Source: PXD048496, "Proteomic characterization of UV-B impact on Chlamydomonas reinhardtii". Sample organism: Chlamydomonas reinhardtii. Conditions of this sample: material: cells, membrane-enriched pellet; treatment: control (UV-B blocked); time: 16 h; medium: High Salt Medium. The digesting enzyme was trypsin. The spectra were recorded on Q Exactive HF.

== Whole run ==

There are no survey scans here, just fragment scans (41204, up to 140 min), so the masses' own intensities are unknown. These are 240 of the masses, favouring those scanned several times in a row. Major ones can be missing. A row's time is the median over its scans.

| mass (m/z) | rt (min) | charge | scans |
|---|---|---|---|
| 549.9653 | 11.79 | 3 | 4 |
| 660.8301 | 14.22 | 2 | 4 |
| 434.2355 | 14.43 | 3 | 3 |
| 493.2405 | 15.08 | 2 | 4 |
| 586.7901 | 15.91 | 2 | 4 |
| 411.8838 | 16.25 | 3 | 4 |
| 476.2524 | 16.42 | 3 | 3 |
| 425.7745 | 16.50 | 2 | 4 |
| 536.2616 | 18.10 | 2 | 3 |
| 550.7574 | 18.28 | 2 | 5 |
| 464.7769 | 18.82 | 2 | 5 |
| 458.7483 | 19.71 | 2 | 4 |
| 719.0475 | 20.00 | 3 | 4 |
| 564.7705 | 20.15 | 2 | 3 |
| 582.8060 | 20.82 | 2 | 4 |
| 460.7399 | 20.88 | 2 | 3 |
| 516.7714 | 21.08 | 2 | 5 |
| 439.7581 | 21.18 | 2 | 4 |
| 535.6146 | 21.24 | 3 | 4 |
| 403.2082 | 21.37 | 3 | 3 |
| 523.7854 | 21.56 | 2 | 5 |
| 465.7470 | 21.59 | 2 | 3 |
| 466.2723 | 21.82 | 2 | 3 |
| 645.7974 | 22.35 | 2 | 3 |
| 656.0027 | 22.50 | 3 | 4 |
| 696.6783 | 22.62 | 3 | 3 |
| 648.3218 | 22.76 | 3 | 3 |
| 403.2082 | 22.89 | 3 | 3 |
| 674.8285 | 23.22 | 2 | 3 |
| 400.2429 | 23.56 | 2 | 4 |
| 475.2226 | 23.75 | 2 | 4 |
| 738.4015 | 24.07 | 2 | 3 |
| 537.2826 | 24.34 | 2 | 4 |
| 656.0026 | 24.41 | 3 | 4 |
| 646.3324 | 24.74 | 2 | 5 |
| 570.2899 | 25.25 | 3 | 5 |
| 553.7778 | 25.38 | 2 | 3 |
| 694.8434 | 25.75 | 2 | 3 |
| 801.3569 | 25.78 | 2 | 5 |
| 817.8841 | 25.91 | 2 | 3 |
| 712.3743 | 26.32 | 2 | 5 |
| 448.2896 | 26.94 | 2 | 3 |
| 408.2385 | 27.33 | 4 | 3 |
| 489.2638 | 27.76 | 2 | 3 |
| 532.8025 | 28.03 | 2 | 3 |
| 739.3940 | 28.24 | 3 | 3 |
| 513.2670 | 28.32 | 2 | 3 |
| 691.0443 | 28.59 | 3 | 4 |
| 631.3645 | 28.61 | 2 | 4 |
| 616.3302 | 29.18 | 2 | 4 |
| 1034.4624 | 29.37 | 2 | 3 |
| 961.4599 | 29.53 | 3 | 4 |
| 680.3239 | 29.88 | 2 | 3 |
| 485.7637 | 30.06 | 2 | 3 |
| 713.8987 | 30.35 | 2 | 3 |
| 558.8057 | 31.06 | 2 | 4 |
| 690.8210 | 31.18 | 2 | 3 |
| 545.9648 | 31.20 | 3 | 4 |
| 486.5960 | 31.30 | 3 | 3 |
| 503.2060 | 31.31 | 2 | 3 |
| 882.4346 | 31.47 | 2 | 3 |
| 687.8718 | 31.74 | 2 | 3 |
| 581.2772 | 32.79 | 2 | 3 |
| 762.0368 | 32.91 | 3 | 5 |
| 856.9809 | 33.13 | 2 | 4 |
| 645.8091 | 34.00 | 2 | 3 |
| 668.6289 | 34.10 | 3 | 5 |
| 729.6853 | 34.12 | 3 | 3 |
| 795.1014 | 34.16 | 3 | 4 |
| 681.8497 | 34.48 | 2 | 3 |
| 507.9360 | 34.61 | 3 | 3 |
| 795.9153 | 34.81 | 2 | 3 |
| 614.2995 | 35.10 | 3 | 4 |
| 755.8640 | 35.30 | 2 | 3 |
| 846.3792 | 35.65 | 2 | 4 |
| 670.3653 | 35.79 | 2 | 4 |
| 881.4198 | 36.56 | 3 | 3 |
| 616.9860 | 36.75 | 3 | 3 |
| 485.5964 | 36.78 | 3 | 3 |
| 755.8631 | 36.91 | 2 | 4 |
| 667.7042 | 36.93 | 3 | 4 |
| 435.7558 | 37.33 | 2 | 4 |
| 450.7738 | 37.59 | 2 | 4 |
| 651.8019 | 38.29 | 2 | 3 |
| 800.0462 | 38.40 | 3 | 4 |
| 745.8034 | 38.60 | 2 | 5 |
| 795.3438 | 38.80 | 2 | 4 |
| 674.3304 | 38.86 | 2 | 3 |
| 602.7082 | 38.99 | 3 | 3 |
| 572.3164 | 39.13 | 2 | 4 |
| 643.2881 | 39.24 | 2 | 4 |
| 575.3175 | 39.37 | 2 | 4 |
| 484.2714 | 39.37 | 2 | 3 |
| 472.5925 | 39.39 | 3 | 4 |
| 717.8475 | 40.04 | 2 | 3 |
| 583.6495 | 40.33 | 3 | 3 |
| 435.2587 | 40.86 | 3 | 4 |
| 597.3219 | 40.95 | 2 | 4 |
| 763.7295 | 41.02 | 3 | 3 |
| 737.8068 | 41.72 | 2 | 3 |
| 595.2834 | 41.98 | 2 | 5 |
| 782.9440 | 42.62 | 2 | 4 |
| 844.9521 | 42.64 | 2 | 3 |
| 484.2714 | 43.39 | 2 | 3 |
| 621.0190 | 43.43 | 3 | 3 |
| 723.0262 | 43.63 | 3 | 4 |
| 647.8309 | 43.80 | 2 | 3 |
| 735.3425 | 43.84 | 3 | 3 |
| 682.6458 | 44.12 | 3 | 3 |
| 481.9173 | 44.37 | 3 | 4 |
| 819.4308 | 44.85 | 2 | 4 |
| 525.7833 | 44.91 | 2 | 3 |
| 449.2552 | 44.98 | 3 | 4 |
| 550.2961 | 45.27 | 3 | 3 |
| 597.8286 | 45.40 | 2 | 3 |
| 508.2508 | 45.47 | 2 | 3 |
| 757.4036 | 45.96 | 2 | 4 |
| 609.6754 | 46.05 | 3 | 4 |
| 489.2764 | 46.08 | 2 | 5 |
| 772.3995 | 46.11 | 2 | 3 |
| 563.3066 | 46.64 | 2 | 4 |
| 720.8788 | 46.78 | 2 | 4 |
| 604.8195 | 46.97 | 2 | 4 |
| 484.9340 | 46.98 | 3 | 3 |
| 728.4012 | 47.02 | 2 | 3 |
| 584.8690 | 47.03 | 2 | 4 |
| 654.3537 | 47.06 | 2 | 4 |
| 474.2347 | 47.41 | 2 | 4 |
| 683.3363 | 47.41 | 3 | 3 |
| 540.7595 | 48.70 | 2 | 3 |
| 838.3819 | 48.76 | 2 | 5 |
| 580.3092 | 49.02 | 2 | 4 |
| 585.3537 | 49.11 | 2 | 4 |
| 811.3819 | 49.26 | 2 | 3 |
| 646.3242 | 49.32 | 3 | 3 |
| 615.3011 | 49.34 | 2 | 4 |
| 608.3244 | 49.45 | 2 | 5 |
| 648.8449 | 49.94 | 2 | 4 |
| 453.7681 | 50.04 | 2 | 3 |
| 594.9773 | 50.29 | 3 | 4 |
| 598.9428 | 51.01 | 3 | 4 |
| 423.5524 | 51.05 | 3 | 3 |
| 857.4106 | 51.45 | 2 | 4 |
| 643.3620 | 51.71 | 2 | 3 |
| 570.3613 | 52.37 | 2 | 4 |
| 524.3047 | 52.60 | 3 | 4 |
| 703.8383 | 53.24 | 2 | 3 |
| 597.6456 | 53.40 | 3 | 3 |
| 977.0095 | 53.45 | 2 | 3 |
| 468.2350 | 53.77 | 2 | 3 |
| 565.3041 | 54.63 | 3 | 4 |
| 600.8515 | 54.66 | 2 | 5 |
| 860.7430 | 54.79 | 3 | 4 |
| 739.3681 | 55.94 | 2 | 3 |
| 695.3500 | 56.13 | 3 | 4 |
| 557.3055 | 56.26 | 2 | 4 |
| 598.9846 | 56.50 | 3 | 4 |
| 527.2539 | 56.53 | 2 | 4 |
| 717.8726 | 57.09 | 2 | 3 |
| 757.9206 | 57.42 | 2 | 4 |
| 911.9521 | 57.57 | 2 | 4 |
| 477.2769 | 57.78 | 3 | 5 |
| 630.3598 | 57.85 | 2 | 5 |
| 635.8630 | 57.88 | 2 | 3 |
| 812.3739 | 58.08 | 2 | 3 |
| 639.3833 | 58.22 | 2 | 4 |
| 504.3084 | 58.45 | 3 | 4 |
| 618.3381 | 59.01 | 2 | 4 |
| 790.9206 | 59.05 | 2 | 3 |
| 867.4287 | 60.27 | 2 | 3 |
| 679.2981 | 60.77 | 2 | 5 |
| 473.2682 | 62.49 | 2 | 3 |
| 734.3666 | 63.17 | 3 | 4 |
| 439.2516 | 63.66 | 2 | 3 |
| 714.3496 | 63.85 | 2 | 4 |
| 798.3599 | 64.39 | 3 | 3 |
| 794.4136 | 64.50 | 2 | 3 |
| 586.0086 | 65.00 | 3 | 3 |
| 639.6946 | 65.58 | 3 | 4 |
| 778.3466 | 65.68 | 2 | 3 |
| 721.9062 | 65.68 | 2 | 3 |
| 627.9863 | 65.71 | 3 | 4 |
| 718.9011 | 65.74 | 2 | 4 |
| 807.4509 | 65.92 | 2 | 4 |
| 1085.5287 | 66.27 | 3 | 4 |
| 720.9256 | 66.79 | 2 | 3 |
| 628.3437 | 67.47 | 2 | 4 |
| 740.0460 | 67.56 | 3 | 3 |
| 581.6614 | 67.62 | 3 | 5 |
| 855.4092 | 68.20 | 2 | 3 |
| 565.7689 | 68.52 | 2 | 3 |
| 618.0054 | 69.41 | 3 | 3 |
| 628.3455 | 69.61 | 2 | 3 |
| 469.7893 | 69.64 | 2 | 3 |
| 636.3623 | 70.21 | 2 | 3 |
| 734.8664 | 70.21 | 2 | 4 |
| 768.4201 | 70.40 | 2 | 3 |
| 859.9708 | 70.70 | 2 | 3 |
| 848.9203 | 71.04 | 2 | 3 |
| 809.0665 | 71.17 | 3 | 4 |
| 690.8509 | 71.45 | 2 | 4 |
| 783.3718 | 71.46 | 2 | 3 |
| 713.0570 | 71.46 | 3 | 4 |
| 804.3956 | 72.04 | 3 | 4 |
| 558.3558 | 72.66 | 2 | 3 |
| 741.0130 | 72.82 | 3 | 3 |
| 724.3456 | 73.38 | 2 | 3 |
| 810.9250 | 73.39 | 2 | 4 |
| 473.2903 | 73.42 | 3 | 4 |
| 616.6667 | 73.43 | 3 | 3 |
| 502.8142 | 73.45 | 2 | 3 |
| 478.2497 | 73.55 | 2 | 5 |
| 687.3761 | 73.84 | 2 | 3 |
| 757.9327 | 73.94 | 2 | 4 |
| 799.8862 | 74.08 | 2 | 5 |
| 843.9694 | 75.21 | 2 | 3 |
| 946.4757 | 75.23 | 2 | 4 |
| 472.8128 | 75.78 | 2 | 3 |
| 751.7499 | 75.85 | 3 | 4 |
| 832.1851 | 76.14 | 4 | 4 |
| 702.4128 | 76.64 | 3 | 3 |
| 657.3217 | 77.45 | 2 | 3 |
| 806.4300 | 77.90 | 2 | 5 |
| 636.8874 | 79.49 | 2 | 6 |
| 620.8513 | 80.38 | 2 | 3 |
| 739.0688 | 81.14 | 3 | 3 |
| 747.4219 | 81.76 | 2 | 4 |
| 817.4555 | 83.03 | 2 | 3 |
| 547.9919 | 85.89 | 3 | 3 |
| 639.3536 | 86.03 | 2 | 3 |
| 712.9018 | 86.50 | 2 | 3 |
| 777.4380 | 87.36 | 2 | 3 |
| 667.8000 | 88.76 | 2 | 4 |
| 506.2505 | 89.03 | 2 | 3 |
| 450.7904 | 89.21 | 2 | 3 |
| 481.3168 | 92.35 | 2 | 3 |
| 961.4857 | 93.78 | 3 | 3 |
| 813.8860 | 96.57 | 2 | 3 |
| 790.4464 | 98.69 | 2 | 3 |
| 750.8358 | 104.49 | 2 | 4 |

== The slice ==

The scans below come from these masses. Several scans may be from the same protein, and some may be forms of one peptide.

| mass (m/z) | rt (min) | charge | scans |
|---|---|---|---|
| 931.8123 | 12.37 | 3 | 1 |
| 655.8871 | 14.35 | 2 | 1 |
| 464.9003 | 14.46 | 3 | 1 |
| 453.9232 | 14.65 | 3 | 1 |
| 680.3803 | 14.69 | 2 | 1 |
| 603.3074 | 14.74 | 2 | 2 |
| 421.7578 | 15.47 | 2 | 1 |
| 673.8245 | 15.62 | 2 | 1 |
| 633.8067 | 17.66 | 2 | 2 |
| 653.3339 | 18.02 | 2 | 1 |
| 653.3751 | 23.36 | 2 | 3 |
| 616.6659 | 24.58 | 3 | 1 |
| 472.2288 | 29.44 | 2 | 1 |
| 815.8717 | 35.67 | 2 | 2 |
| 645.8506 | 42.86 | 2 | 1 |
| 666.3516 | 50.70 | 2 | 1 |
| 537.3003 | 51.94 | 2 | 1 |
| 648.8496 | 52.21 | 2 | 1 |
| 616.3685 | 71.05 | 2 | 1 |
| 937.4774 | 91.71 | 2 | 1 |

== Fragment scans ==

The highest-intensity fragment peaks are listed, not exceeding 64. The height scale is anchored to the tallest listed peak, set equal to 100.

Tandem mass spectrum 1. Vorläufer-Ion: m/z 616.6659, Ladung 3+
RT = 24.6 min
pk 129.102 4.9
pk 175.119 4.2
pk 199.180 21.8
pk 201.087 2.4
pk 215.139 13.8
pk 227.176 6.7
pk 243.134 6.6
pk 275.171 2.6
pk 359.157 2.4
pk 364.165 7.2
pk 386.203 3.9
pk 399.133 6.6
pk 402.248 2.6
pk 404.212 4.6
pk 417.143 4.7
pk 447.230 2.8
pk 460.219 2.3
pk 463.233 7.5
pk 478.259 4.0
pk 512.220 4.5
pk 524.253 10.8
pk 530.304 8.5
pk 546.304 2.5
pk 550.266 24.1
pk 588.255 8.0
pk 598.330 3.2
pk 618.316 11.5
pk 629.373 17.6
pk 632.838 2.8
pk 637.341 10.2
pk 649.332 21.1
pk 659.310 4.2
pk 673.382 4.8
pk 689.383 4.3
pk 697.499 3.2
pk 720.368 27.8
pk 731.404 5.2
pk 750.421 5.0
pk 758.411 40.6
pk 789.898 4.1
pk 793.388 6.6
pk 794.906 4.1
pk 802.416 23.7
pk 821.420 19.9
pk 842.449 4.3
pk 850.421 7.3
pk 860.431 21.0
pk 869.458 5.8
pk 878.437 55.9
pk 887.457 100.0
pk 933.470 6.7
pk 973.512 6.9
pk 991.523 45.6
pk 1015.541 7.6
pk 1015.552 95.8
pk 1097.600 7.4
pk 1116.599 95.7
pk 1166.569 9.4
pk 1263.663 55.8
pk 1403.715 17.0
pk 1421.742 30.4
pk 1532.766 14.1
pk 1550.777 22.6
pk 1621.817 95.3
Best match: LIAEGTFTKEEVQQVR, probability 0.99
Interpreted peaks: 887.46 y7 | 1015.55 y8 | 1116.60 y9 | 1621.82 y14 | 1263.66 y10 | 758.41 y6 | 1421.74 y12 | 1550.78 y13 | 199.18 a2 | 629.37 y5 | 1403.72 y12-H2O | 1532.77 y13-H2O | 530.30 y4 | 227.18 b2 | 175.12 y1 | 402.25 y3 | 359.16 int(AEGT) | 201.09 int(AE)

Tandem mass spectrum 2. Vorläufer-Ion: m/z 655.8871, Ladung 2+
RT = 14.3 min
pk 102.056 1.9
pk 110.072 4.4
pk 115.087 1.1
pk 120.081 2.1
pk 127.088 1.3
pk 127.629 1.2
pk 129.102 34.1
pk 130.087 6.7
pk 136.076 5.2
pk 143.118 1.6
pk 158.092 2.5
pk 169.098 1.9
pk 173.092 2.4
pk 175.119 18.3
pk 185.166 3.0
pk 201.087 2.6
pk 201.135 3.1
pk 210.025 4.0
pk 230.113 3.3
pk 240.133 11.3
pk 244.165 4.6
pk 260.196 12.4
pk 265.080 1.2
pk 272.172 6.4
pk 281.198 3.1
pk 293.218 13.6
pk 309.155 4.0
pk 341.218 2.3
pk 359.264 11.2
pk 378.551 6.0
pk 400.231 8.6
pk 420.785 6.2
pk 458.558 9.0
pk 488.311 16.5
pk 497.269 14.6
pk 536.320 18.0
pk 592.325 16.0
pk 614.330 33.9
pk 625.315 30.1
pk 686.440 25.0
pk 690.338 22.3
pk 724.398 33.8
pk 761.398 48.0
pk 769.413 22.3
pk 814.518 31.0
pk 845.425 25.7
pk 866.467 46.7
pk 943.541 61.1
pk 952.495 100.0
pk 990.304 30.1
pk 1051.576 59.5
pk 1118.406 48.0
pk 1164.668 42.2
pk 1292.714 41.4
Best match: (-17.03)-QKKEQVVEVLK, probability 0.99
Interpreted peaks: 952.50 b8 | 943.54 y8 | 1051.58 b9 | 1164.67 b10 | 129.10 y1-H2O | 724.40 b6 | 686.44 y6 | 536.32 y9 2+ | 488.31 y4 | 497.27 b4 | 260.20 y2 | 240.13 b2 | 359.26 y3 | 130.09 y1-NH3 | 102.06 Imm-E

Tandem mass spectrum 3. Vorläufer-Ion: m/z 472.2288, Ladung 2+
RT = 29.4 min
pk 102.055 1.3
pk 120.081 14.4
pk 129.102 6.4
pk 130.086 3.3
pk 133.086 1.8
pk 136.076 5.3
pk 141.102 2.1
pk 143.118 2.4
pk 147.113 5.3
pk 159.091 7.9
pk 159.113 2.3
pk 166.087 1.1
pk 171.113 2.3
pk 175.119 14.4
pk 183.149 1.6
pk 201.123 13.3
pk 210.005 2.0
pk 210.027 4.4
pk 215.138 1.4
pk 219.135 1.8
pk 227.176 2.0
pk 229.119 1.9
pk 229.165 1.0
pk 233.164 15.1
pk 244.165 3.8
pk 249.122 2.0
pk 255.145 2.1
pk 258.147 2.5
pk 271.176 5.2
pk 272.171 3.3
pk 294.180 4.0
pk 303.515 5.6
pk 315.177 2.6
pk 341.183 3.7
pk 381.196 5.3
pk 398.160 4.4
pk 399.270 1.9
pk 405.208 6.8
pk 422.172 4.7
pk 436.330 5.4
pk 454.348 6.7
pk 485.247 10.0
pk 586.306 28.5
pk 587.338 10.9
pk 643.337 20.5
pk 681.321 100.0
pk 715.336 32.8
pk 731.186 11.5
Best match: DLETFYR, probability 0.90
Interpreted peaks: 715.34 y5 | 586.31 y4 | 120.08 Imm-F | 175.12 y1 | 201.12 a2 | 485.25 y3 | 136.08 Imm-Y | 229.12 b2 | 102.06 Imm-E

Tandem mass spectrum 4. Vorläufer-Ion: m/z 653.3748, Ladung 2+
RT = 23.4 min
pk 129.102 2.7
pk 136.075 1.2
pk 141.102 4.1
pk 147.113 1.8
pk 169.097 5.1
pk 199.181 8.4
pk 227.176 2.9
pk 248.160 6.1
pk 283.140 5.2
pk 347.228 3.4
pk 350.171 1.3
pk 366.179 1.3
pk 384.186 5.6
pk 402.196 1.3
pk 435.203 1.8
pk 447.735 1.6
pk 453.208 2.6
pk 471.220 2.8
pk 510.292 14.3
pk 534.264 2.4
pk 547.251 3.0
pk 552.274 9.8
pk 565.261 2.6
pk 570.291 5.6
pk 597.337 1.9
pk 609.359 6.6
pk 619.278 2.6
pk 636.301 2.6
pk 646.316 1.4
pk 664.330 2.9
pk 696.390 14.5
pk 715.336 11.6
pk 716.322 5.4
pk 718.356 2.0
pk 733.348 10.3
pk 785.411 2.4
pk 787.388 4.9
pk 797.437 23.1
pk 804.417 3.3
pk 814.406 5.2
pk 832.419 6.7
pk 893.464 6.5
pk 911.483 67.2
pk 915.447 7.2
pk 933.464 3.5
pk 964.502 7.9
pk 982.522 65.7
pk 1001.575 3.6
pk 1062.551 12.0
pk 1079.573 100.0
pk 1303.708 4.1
Best match: ILPANTSVYVTK, probability 0.99
Interpreted peaks: 1079.57 y10 | 911.48 y8 | 982.52 y9 | 797.44 y7 | 696.39 y6 | 510.29 y4 | 1062.55 y10-NH3 | 199.18 a2 | 964.50 y9-H2O | 609.36 y5 | 893.46 y8-H2O | 248.16 y2 | 570.29 int(PANTSV) | 384.19 int(PANT) | 283.14 int(PAN) | 169.10 int(PA) | 141.10 int(PA-CO) | 347.23 y3 | 227.18 b2 | 471.22 int(PANTS) | 129.10 y1-H2O | 147.11 y1 | 447.74 y8-NH3 2+ | 402.20 int(NTSV) | 350.17 int(SVY) | 136.08 Imm-Y

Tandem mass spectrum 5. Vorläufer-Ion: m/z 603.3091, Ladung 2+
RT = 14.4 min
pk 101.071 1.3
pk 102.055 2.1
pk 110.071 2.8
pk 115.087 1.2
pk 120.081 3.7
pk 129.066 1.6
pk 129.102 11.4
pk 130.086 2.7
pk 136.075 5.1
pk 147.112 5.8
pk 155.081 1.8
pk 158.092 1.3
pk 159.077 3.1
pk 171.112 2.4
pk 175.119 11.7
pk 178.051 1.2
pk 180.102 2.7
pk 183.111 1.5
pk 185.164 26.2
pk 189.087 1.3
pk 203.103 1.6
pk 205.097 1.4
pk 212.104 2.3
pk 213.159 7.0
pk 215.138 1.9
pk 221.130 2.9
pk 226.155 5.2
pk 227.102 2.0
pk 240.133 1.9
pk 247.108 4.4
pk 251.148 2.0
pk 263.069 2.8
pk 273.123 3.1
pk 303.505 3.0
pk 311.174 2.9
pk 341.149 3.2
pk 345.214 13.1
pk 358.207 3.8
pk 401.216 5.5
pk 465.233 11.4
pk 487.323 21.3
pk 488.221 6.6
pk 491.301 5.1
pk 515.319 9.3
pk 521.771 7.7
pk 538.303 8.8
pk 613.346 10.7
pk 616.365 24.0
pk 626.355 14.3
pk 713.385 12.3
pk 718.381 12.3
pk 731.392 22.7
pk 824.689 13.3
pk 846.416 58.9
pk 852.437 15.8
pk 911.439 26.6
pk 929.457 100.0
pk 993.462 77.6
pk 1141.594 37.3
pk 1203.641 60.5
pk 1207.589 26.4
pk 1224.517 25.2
Best match: VIM(+15.99)DDTGLTPK, probability 0.99
Interpreted peaks: 929.46 y9-CH4SO | 993.46 y9 | 846.42 y8 | 185.16 a2 | 616.37 y6 | 731.39 y7 | 345.21 y3 | 713.39 y7-H2O | 129.10 y1-H2O | 515.32 y5 | 213.16 b2 | 488.22 y9-H2O 2+ | 147.11 y1 | 226.16 y2-H2O | 130.09 y1-NH3

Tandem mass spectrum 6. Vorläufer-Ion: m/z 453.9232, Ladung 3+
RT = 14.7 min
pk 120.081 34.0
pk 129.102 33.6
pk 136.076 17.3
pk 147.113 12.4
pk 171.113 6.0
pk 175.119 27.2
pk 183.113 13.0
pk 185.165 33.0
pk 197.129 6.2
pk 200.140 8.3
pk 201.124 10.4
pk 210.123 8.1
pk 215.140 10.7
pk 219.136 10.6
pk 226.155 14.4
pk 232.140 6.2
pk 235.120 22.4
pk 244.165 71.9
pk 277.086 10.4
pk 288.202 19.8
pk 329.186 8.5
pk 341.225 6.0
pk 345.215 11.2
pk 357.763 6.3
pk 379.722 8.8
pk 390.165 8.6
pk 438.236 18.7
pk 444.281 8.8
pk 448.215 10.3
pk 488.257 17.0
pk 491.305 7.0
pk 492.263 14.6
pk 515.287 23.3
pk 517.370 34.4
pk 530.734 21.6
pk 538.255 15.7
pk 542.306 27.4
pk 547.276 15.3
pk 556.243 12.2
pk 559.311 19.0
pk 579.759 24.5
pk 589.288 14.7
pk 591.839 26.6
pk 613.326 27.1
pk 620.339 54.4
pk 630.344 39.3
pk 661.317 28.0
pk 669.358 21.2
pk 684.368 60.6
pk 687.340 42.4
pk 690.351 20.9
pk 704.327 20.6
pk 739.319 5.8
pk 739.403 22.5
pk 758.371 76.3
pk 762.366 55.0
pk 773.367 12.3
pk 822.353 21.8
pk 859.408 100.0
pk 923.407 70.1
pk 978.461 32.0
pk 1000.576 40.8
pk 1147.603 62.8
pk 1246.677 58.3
Best match: IVM(+15.99)ELKADVTPK, probability 0.99
Interpreted peaks: 244.17 y2 | 1147.60 y10 | 1246.68 y11 | 1000.58 y9 | 630.34 y6 | 129.10 y1-H2O | 185.17 a2 | 613.33 y6-NH3 | 559.31 y5 | 226.16 y2-H2O | 147.11 y1 | 345.22 y3 | 444.28 y4 | 379.72 y7 2+

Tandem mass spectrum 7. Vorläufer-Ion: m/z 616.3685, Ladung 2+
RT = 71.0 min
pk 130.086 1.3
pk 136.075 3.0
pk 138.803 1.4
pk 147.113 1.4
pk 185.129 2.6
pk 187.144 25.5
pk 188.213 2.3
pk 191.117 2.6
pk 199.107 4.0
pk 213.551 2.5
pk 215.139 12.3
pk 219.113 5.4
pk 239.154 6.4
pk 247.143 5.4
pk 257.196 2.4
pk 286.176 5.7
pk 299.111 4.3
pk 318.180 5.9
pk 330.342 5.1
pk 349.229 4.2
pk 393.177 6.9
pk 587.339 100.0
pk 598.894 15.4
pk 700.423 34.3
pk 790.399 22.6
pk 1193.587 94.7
Best match: TLAFVIPTIEK, probability 0.99
Interpreted peaks: 587.34 y5 | 700.42 y6 | 187.14 a2 | 215.14 b2 | 318.18 int(AFV) | 286.18 b3 | 247.14 int(FV) | 219.11 int(AF) | 199.11 int(PT) | 185.13 int(LA) | 191.12 int(AF-CO) | 147.11 y1 | 130.09 y1-NH3

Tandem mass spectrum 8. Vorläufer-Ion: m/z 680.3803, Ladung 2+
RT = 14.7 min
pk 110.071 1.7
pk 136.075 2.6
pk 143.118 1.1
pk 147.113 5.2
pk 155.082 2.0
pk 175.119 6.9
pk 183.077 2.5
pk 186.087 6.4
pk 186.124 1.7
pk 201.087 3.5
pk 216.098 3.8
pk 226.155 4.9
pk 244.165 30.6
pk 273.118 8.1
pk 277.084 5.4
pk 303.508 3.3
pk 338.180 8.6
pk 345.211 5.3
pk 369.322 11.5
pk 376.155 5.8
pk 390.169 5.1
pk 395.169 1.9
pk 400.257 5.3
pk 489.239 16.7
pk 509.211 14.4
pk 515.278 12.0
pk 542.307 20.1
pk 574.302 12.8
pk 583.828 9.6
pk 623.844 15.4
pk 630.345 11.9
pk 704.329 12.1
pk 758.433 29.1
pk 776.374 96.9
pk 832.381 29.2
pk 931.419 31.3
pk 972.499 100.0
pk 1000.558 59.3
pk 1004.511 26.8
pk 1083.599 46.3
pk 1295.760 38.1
The same neutral mass as scan 6, in a different charge state and at about the same time. Shared peaks include scan 6's y1, y2, y3, y6 and y9.
Best match: IVM(+15.99)ELKADVTPK, probability 0.99
Interpreted peaks: 1000.56 y9 | 1083.60 y10-CH4SO | 244.17 y2 | 758.43 y7 | 542.31 y10-CH4SO 2+ | 489.24 b4 | 623.84 y11 2+ | 574.30 y10 2+ | 630.35 y6 | 376.16 int(VM(+15.99)E) | 345.21 y3 | 147.11 y1 | 390.17 int(M(+15.99)EL) | 226.16 y2-H2O

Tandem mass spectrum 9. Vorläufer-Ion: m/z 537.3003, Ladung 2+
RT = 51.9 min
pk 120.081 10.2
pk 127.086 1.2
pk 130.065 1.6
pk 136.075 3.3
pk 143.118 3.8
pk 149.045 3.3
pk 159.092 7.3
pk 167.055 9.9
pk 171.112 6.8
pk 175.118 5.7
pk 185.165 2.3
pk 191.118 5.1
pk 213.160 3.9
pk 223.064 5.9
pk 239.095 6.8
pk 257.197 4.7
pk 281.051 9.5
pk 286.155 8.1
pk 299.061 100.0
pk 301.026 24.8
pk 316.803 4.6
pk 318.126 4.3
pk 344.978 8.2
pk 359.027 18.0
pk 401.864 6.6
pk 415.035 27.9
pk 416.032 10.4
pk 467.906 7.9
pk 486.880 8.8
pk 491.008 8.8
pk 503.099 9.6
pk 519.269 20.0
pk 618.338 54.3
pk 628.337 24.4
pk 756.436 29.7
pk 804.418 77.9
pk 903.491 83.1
Best match: AVVWVLAC(+57.02)R, probability 0.99
Interpreted peaks: 903.49 y7 | 804.42 y6 | 618.34 y5 | 519.27 y4 | 286.16 int(VW) | 159.09 Imm-W | 171.11 b2 | 175.12 y1 | 318.13 y2-NH3 | 213.16 int(VL) | 143.12 a2 | 185.17 int(VL-CO)

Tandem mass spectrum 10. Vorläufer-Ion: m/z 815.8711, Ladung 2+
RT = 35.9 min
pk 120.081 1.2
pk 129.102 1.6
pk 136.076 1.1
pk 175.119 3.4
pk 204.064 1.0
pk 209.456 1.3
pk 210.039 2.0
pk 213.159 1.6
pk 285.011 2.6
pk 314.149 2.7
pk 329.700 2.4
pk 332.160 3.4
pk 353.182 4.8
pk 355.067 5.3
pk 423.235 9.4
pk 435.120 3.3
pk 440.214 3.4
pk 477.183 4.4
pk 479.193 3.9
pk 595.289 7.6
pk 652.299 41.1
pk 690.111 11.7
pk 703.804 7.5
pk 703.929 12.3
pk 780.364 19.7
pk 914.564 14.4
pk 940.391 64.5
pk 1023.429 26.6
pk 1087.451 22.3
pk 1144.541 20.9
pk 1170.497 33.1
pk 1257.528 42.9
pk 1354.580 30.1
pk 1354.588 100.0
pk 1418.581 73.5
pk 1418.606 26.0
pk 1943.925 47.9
Best match: VIPSFM(+15.99)C(+57.02)QGGDFTR, probability 0.99
Interpreted peaks: 1354.59 y12-CH4SO | 1418.58 y12 | 940.39 y8 | 1257.53 y11-CH4SO | 652.30 y6 | 1170.50 y10-CH4SO | 1023.43 y9-CH4SO | 1087.45 y9 | 780.36 y7 | 423.24 y3 | 595.29 y5 | 479.19 int(PSFM(+15.99)) | 175.12 y1 | 332.16 int(PSF) | 314.15 int(PSF-H2O) | 213.16 b2 | 120.08 Imm-F

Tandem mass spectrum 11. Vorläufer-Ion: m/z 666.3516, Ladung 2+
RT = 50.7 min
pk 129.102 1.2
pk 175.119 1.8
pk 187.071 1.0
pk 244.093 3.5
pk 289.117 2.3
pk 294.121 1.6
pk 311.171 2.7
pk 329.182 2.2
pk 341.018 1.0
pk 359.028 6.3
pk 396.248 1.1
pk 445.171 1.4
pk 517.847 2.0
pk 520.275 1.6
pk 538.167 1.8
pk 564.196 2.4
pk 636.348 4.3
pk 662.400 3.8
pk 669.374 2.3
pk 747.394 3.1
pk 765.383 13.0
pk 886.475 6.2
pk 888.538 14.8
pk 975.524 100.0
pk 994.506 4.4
Best match: ADGIPIENYIAR, probability 0.99
Interpreted peaks: 975.52 y8 | 765.38 y6 | 636.35 y5 | 244.09 b3 | 175.12 y1 | 187.07 b2

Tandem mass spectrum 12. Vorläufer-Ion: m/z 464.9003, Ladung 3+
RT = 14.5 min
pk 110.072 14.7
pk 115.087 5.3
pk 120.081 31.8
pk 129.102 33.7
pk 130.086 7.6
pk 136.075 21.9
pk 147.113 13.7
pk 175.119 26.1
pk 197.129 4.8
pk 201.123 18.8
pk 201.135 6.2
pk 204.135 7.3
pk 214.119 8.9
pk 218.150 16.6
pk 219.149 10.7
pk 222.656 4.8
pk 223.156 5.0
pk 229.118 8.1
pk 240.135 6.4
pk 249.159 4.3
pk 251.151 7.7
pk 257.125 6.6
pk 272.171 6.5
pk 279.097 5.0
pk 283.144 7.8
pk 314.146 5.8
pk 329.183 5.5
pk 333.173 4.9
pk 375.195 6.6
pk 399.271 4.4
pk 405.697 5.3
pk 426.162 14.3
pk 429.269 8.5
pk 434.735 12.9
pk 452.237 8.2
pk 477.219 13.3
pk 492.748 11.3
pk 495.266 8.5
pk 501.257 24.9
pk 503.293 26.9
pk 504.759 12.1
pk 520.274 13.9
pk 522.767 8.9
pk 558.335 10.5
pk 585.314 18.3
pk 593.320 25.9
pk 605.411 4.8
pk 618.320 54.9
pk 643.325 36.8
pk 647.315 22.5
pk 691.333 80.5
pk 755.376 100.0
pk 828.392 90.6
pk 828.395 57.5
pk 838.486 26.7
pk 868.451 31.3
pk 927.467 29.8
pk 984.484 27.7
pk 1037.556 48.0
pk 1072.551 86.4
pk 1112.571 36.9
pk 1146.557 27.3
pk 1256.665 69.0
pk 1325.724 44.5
Best match: VFYDLHDAREK, probability 0.99
Interpreted peaks: 755.38 y6 | 618.32 y5 | 129.10 y1-H2O | 120.08 Imm-F | 1146.56 y9 | 503.29 y4 | 647.32 y10 2+ | 136.08 Imm-Y | 110.07 Imm-H | 147.11 y1 | 434.74 y7 2+ | 219.15 a2 | 130.09 y1-NH3

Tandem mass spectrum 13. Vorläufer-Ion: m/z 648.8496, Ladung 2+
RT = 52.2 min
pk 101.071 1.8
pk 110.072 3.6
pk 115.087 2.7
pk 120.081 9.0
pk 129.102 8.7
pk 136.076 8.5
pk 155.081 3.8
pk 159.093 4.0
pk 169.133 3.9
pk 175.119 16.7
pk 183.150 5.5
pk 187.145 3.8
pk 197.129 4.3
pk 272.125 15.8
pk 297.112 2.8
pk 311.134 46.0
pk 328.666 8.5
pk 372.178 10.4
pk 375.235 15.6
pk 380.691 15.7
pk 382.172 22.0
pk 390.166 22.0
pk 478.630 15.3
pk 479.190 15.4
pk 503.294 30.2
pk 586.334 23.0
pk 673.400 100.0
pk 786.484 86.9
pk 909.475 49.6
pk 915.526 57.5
Best match: (-17.03)-QQAAELGLQSLR, probability 0.99
Interpreted peaks: 673.40 y6 | 786.48 y7 | 915.53 y8 | 311.13 b3 | 503.29 y4 | 382.17 b4 | 175.12 y1 | 272.13 int(AAE) | 375.24 y3 | 101.07 Imm-Q

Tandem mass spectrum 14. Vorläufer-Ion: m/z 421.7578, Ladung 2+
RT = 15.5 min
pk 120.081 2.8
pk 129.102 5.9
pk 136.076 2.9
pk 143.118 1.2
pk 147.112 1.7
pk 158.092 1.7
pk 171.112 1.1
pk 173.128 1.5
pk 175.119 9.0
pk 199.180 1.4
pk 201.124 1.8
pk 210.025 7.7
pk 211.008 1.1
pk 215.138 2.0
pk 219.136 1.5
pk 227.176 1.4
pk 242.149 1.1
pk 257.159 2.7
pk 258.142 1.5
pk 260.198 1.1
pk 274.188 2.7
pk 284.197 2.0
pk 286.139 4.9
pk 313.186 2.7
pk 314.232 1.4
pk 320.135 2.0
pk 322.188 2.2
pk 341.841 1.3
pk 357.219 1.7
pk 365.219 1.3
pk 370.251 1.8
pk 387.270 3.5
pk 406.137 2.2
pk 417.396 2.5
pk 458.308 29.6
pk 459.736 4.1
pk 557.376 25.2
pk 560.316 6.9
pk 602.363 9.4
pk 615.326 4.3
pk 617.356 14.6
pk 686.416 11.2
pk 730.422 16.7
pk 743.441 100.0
Best match: VGEVAIVR, probability 0.99
Interpreted peaks: 743.44 y7 | 458.31 y4 | 557.38 y5 | 686.42 y6 | 175.12 y1 | 129.10 a2 | 286.14 b3 | 387.27 y3 | 257.16 y2-NH3 | 274.19 y2 | 284.20 int(VAI) | 158.09 y1-NH3 | 258.14 a3 | 143.12 int(VA-CO) | 171.11 int(VA)

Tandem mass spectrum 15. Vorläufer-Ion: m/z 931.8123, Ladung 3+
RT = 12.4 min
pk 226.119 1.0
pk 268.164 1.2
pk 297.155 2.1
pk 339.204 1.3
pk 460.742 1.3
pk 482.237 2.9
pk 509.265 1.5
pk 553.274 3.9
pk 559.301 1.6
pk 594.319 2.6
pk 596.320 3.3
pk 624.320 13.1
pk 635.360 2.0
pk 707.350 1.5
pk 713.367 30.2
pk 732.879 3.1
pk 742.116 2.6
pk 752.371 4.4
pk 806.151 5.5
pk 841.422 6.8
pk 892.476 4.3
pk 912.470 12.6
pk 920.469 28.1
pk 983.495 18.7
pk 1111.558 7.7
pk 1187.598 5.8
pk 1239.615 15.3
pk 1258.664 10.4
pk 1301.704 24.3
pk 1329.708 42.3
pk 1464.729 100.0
Best match: GGRNPAAPAQPVAAAPQQQAAQPQQAGGR, probability 0.90
Interpreted peaks: 1464.73 y14 | 1329.71 b15 | 713.37 y7 | 920.47 b10 | 1301.70 a15 | 983.50 y10 | 1239.62 y12 | 624.32 b7 | 912.47 y9 | 1258.66 b14 | 1111.56 y11 | 841.42 y8 | 892.48 a10 | 553.27 b6 | 732.88 y14 2+ | 482.24 int(PQQQ) | 594.32 b13 2+ | 297.16 int(PAQ) | 509.27 b11 2+ | 460.74 b10 2+ | 339.20 int(PVAA) | 268.16 int(PVA) | 226.12 int(QP)

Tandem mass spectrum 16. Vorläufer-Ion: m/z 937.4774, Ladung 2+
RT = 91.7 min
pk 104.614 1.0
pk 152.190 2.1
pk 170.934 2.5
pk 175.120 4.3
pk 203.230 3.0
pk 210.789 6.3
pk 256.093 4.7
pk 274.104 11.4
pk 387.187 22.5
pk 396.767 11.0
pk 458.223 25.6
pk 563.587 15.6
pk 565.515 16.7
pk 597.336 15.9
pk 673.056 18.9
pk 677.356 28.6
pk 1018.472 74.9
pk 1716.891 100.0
Best match: (+27.99)-STGLAITALPEDFAFHR, probability 0.40
Interpreted peaks: 1018.47 y8 | 677.36 y5 | 458.22 b5 | 387.19 b4 | 274.10 b3 | 256.09 b3-H2O | 175.12 y1

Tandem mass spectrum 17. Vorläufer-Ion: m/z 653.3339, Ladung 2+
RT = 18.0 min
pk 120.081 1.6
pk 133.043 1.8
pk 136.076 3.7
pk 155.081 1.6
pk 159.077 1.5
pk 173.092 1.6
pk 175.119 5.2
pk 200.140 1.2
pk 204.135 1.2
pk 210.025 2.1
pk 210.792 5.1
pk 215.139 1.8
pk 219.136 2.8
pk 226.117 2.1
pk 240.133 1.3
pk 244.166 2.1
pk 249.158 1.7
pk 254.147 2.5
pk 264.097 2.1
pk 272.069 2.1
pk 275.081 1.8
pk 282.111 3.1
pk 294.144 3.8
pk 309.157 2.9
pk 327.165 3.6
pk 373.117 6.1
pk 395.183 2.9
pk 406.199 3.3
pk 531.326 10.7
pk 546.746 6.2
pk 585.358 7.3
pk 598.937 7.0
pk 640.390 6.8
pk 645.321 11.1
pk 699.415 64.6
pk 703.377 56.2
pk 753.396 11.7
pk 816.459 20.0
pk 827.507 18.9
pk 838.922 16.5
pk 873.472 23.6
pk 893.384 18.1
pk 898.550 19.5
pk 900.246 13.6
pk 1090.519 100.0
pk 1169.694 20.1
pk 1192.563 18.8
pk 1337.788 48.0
Best match: LTGC(+57.02)GLGDSAVVR as its M+1 isotope, probability 0.99
Interpreted peaks: 1090.52 y11 | 703.38 y7 | 873.47 y9 | 816.46 y8 | 531.33 y5 | 175.12 y1 | 254.15 b3-H2O | 244.17 a3 | 275.08 int(GC(+57.02)G) | 133.04 Imm-C(cam) | 215.14 b2

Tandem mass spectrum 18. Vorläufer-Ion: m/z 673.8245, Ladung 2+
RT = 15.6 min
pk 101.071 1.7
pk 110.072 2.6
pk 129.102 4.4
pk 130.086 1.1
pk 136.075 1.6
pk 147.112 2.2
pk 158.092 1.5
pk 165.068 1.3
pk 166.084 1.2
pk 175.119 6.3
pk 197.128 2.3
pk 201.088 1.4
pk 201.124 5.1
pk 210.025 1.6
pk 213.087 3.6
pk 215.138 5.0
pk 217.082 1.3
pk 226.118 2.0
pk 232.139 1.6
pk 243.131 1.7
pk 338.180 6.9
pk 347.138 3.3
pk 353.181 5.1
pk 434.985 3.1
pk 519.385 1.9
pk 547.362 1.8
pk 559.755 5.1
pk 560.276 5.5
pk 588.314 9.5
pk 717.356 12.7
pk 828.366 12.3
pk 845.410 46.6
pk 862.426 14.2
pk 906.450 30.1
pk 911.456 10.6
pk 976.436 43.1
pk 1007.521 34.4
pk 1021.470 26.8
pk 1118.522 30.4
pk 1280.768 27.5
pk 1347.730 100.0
Best match: EIQMQEAEAAAR, probability 0.99
Interpreted peaks: 845.41 y8 | 976.44 y9 | 717.36 y7 | 588.31 y6 | 175.12 y1 | 353.18 b3-H2O | 215.14 a2 | 243.13 b2 | 101.07 Imm-Q | 158.09 y1-NH3

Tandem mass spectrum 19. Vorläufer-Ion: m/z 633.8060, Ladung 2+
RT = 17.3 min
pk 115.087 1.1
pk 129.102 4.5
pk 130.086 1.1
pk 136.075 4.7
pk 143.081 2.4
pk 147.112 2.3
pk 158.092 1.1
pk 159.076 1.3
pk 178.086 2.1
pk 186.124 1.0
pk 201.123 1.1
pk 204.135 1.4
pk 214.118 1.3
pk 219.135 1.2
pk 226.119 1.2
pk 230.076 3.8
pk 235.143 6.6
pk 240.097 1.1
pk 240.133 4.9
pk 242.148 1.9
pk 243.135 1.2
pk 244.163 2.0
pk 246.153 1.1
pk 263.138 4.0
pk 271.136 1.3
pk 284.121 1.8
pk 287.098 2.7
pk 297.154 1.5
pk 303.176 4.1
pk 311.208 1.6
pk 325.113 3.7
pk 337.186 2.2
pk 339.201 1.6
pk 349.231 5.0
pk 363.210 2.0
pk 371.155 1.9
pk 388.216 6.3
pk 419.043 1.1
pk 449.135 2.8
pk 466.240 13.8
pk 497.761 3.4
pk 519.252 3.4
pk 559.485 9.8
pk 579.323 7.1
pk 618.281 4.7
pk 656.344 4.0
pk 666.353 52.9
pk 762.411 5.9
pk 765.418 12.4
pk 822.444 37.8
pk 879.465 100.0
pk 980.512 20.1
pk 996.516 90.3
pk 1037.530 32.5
Best match: DNGTGGVSIYGAR, probability 0.99
Interpreted peaks: 879.47 y9 | 666.35 y6 | 822.44 y8 | 1037.53 y11 | 980.51 y10 | 466.24 y4 | 765.42 y7 | 579.32 y5 | 136.08 Imm-Y | 303.18 y3 | 230.08 b2 | 287.10 b3 | 214.12 int(GGV) | 159.08 int(GT) | 158.09 y1-NH3 | 201.12 int(SI) | 246.15 y2

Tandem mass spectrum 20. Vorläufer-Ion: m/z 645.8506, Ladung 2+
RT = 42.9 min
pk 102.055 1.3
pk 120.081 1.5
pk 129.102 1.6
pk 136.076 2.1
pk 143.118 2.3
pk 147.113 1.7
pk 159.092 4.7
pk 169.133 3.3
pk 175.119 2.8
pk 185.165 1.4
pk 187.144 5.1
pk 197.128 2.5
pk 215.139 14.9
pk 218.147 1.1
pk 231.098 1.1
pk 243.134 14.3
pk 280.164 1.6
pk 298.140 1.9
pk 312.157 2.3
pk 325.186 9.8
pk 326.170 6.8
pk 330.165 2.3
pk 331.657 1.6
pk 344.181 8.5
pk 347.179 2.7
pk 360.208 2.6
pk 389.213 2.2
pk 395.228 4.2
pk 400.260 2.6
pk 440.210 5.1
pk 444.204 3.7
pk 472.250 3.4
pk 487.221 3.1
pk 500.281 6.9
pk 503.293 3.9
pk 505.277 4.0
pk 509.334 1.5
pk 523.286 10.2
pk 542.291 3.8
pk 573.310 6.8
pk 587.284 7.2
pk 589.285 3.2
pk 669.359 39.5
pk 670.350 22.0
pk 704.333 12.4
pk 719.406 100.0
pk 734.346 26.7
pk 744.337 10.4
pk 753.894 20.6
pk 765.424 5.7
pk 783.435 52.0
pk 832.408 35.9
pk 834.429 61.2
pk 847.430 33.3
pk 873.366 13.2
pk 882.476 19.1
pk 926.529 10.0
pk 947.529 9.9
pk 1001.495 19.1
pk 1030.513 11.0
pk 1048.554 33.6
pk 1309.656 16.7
Best match: IETIDPVQFTK, probability 0.99
Interpreted peaks: 719.41 y6 | 834.43 y7 | 1048.55 y9 | 215.14 a2 | 243.13 b2 | 523.29 y4 | 947.53 y8 | 325.19 int(PVQ) | 344.18 b3 | 326.17 b3-H2O | 440.21 int(DPVQ) | 395.23 y3 | 505.28 y4-H2O | 360.21 y6 2+ | 312.16 int(DPV) | 330.17 int(TID) | 147.11 y1 | 129.10 y1-H2O | 120.08 Imm-F | 102.06 Imm-E

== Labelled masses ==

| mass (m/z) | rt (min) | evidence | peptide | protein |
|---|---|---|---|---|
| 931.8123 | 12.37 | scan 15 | GGRNPAAPAQPVAAAPQQQAAQPQQAGGR | ATP-dependent RNA helicase (A0A2K3CTK9) |
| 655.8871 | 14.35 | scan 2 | (-17.03)-QKKEQVVEVLK | Uncharacterized protein (A8HVP7) |
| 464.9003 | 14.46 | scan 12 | VFYDLHDAREK | 2-oxoglutarate dehydrogenase, mitochondrial (A0A2K3D581) |
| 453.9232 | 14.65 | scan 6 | IVM(+15.99)ELKADVTPK | Peptidyl-prolyl cis-trans isomerase (A8HUU9) |
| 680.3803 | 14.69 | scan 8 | IVM(+15.99)ELKADVTPK | Peptidyl-prolyl cis-trans isomerase (A8HUU9) |
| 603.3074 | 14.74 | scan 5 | VIM(+15.99)DDTGLTPK | 2-oxoglutarate dehydrogenase, mitochondrial (A0A2K3D581) |
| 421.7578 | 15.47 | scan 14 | VGEVAIVR | 2-oxoglutarate dehydrogenase, mitochondrial (A0A2K3D581) |
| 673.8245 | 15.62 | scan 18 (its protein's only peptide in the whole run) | EIQMQEAEAAAR | GYF domain-containing protein (A0A2K3DUJ0) (rests on one peptide) |
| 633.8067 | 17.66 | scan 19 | DNGTGGVSIYGAR | Peptidyl-prolyl cis-trans isomerase (A8HUU9) |
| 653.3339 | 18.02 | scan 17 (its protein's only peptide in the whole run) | LTGC(+57.02)GLGDSAVVR as its M+1 isotope | EF-hand domain-containing protein (A0A2K3D481) (rests on one peptide) |
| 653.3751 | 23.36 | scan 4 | ILPANTSVYVTK | Uncharacterized protein (A8HVP7) |
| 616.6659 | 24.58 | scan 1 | LIAEGTFTKEEVQQVR | 2-oxoglutarate dehydrogenase, mitochondrial (A0A2K3D581) |
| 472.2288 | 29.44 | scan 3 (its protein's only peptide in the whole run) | DLETFYR | FAP9 (rests on one peptide) |
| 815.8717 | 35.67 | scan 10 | VIPSFM(+15.99)C(+57.02)QGGDFTR | Peptidyl-prolyl cis-trans isomerase (A8HUU9) |
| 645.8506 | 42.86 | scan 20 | IETIDPVQFTK | 2-oxoglutarate dehydrogenase, mitochondrial (A0A2K3D581) |
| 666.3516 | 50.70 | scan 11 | ADGIPIENYIAR | BTA1 |
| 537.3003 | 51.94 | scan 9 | AVVWVLAC(+57.02)R | Uncharacterized protein (A0A2K3D5P3) |
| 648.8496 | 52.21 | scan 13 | (-17.03)-QQAAELGLQSLR | magnesium chelatase (A8I7P5) |
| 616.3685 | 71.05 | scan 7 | TLAFVIPTIEK | ATP-dependent RNA helicase (A0A2K3CTK9) |
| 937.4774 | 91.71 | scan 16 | (+27.99)-STGLAITALPEDFAFHR (only a guess) | 2-oxoglutarate dehydrogenase, mitochondrial (A0A2K3D581), if the peptide is right |

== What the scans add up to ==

- Scans 1, 5, 12, 14 and 20: 5 peptides of 2-oxoglutarate dehydrogenase, mitochondrial (CHLRE_12g537200v5, A0A2K3D581). These scans cover residues 232-242, 541-556, 891-901, 923-933 and 937-944 of its 1042 residues. Scan 16 may belong here too.
- Scans 2 and 4: 2 peptides of Uncharacterized protein (CHLRE_06g272850v5, A8HVP7). These scans cover residues 39-49 and 77-88 of its 235 residues.
- Scans 6, 8, 10 and 19: 3 peptides of Peptidyl-prolyl cis-trans isomerase (CHLRE_13g588100v5, A8HUU9). These scans cover residues 54-65 and 90-116 of its 280 residues.
- Scans 7 and 15: 2 peptides of ATP-dependent RNA helicase (CHLRE_16g661900v5, A0A2K3CTK9). These scans cover residues 120-130 and 615-643 of its 1447 residues.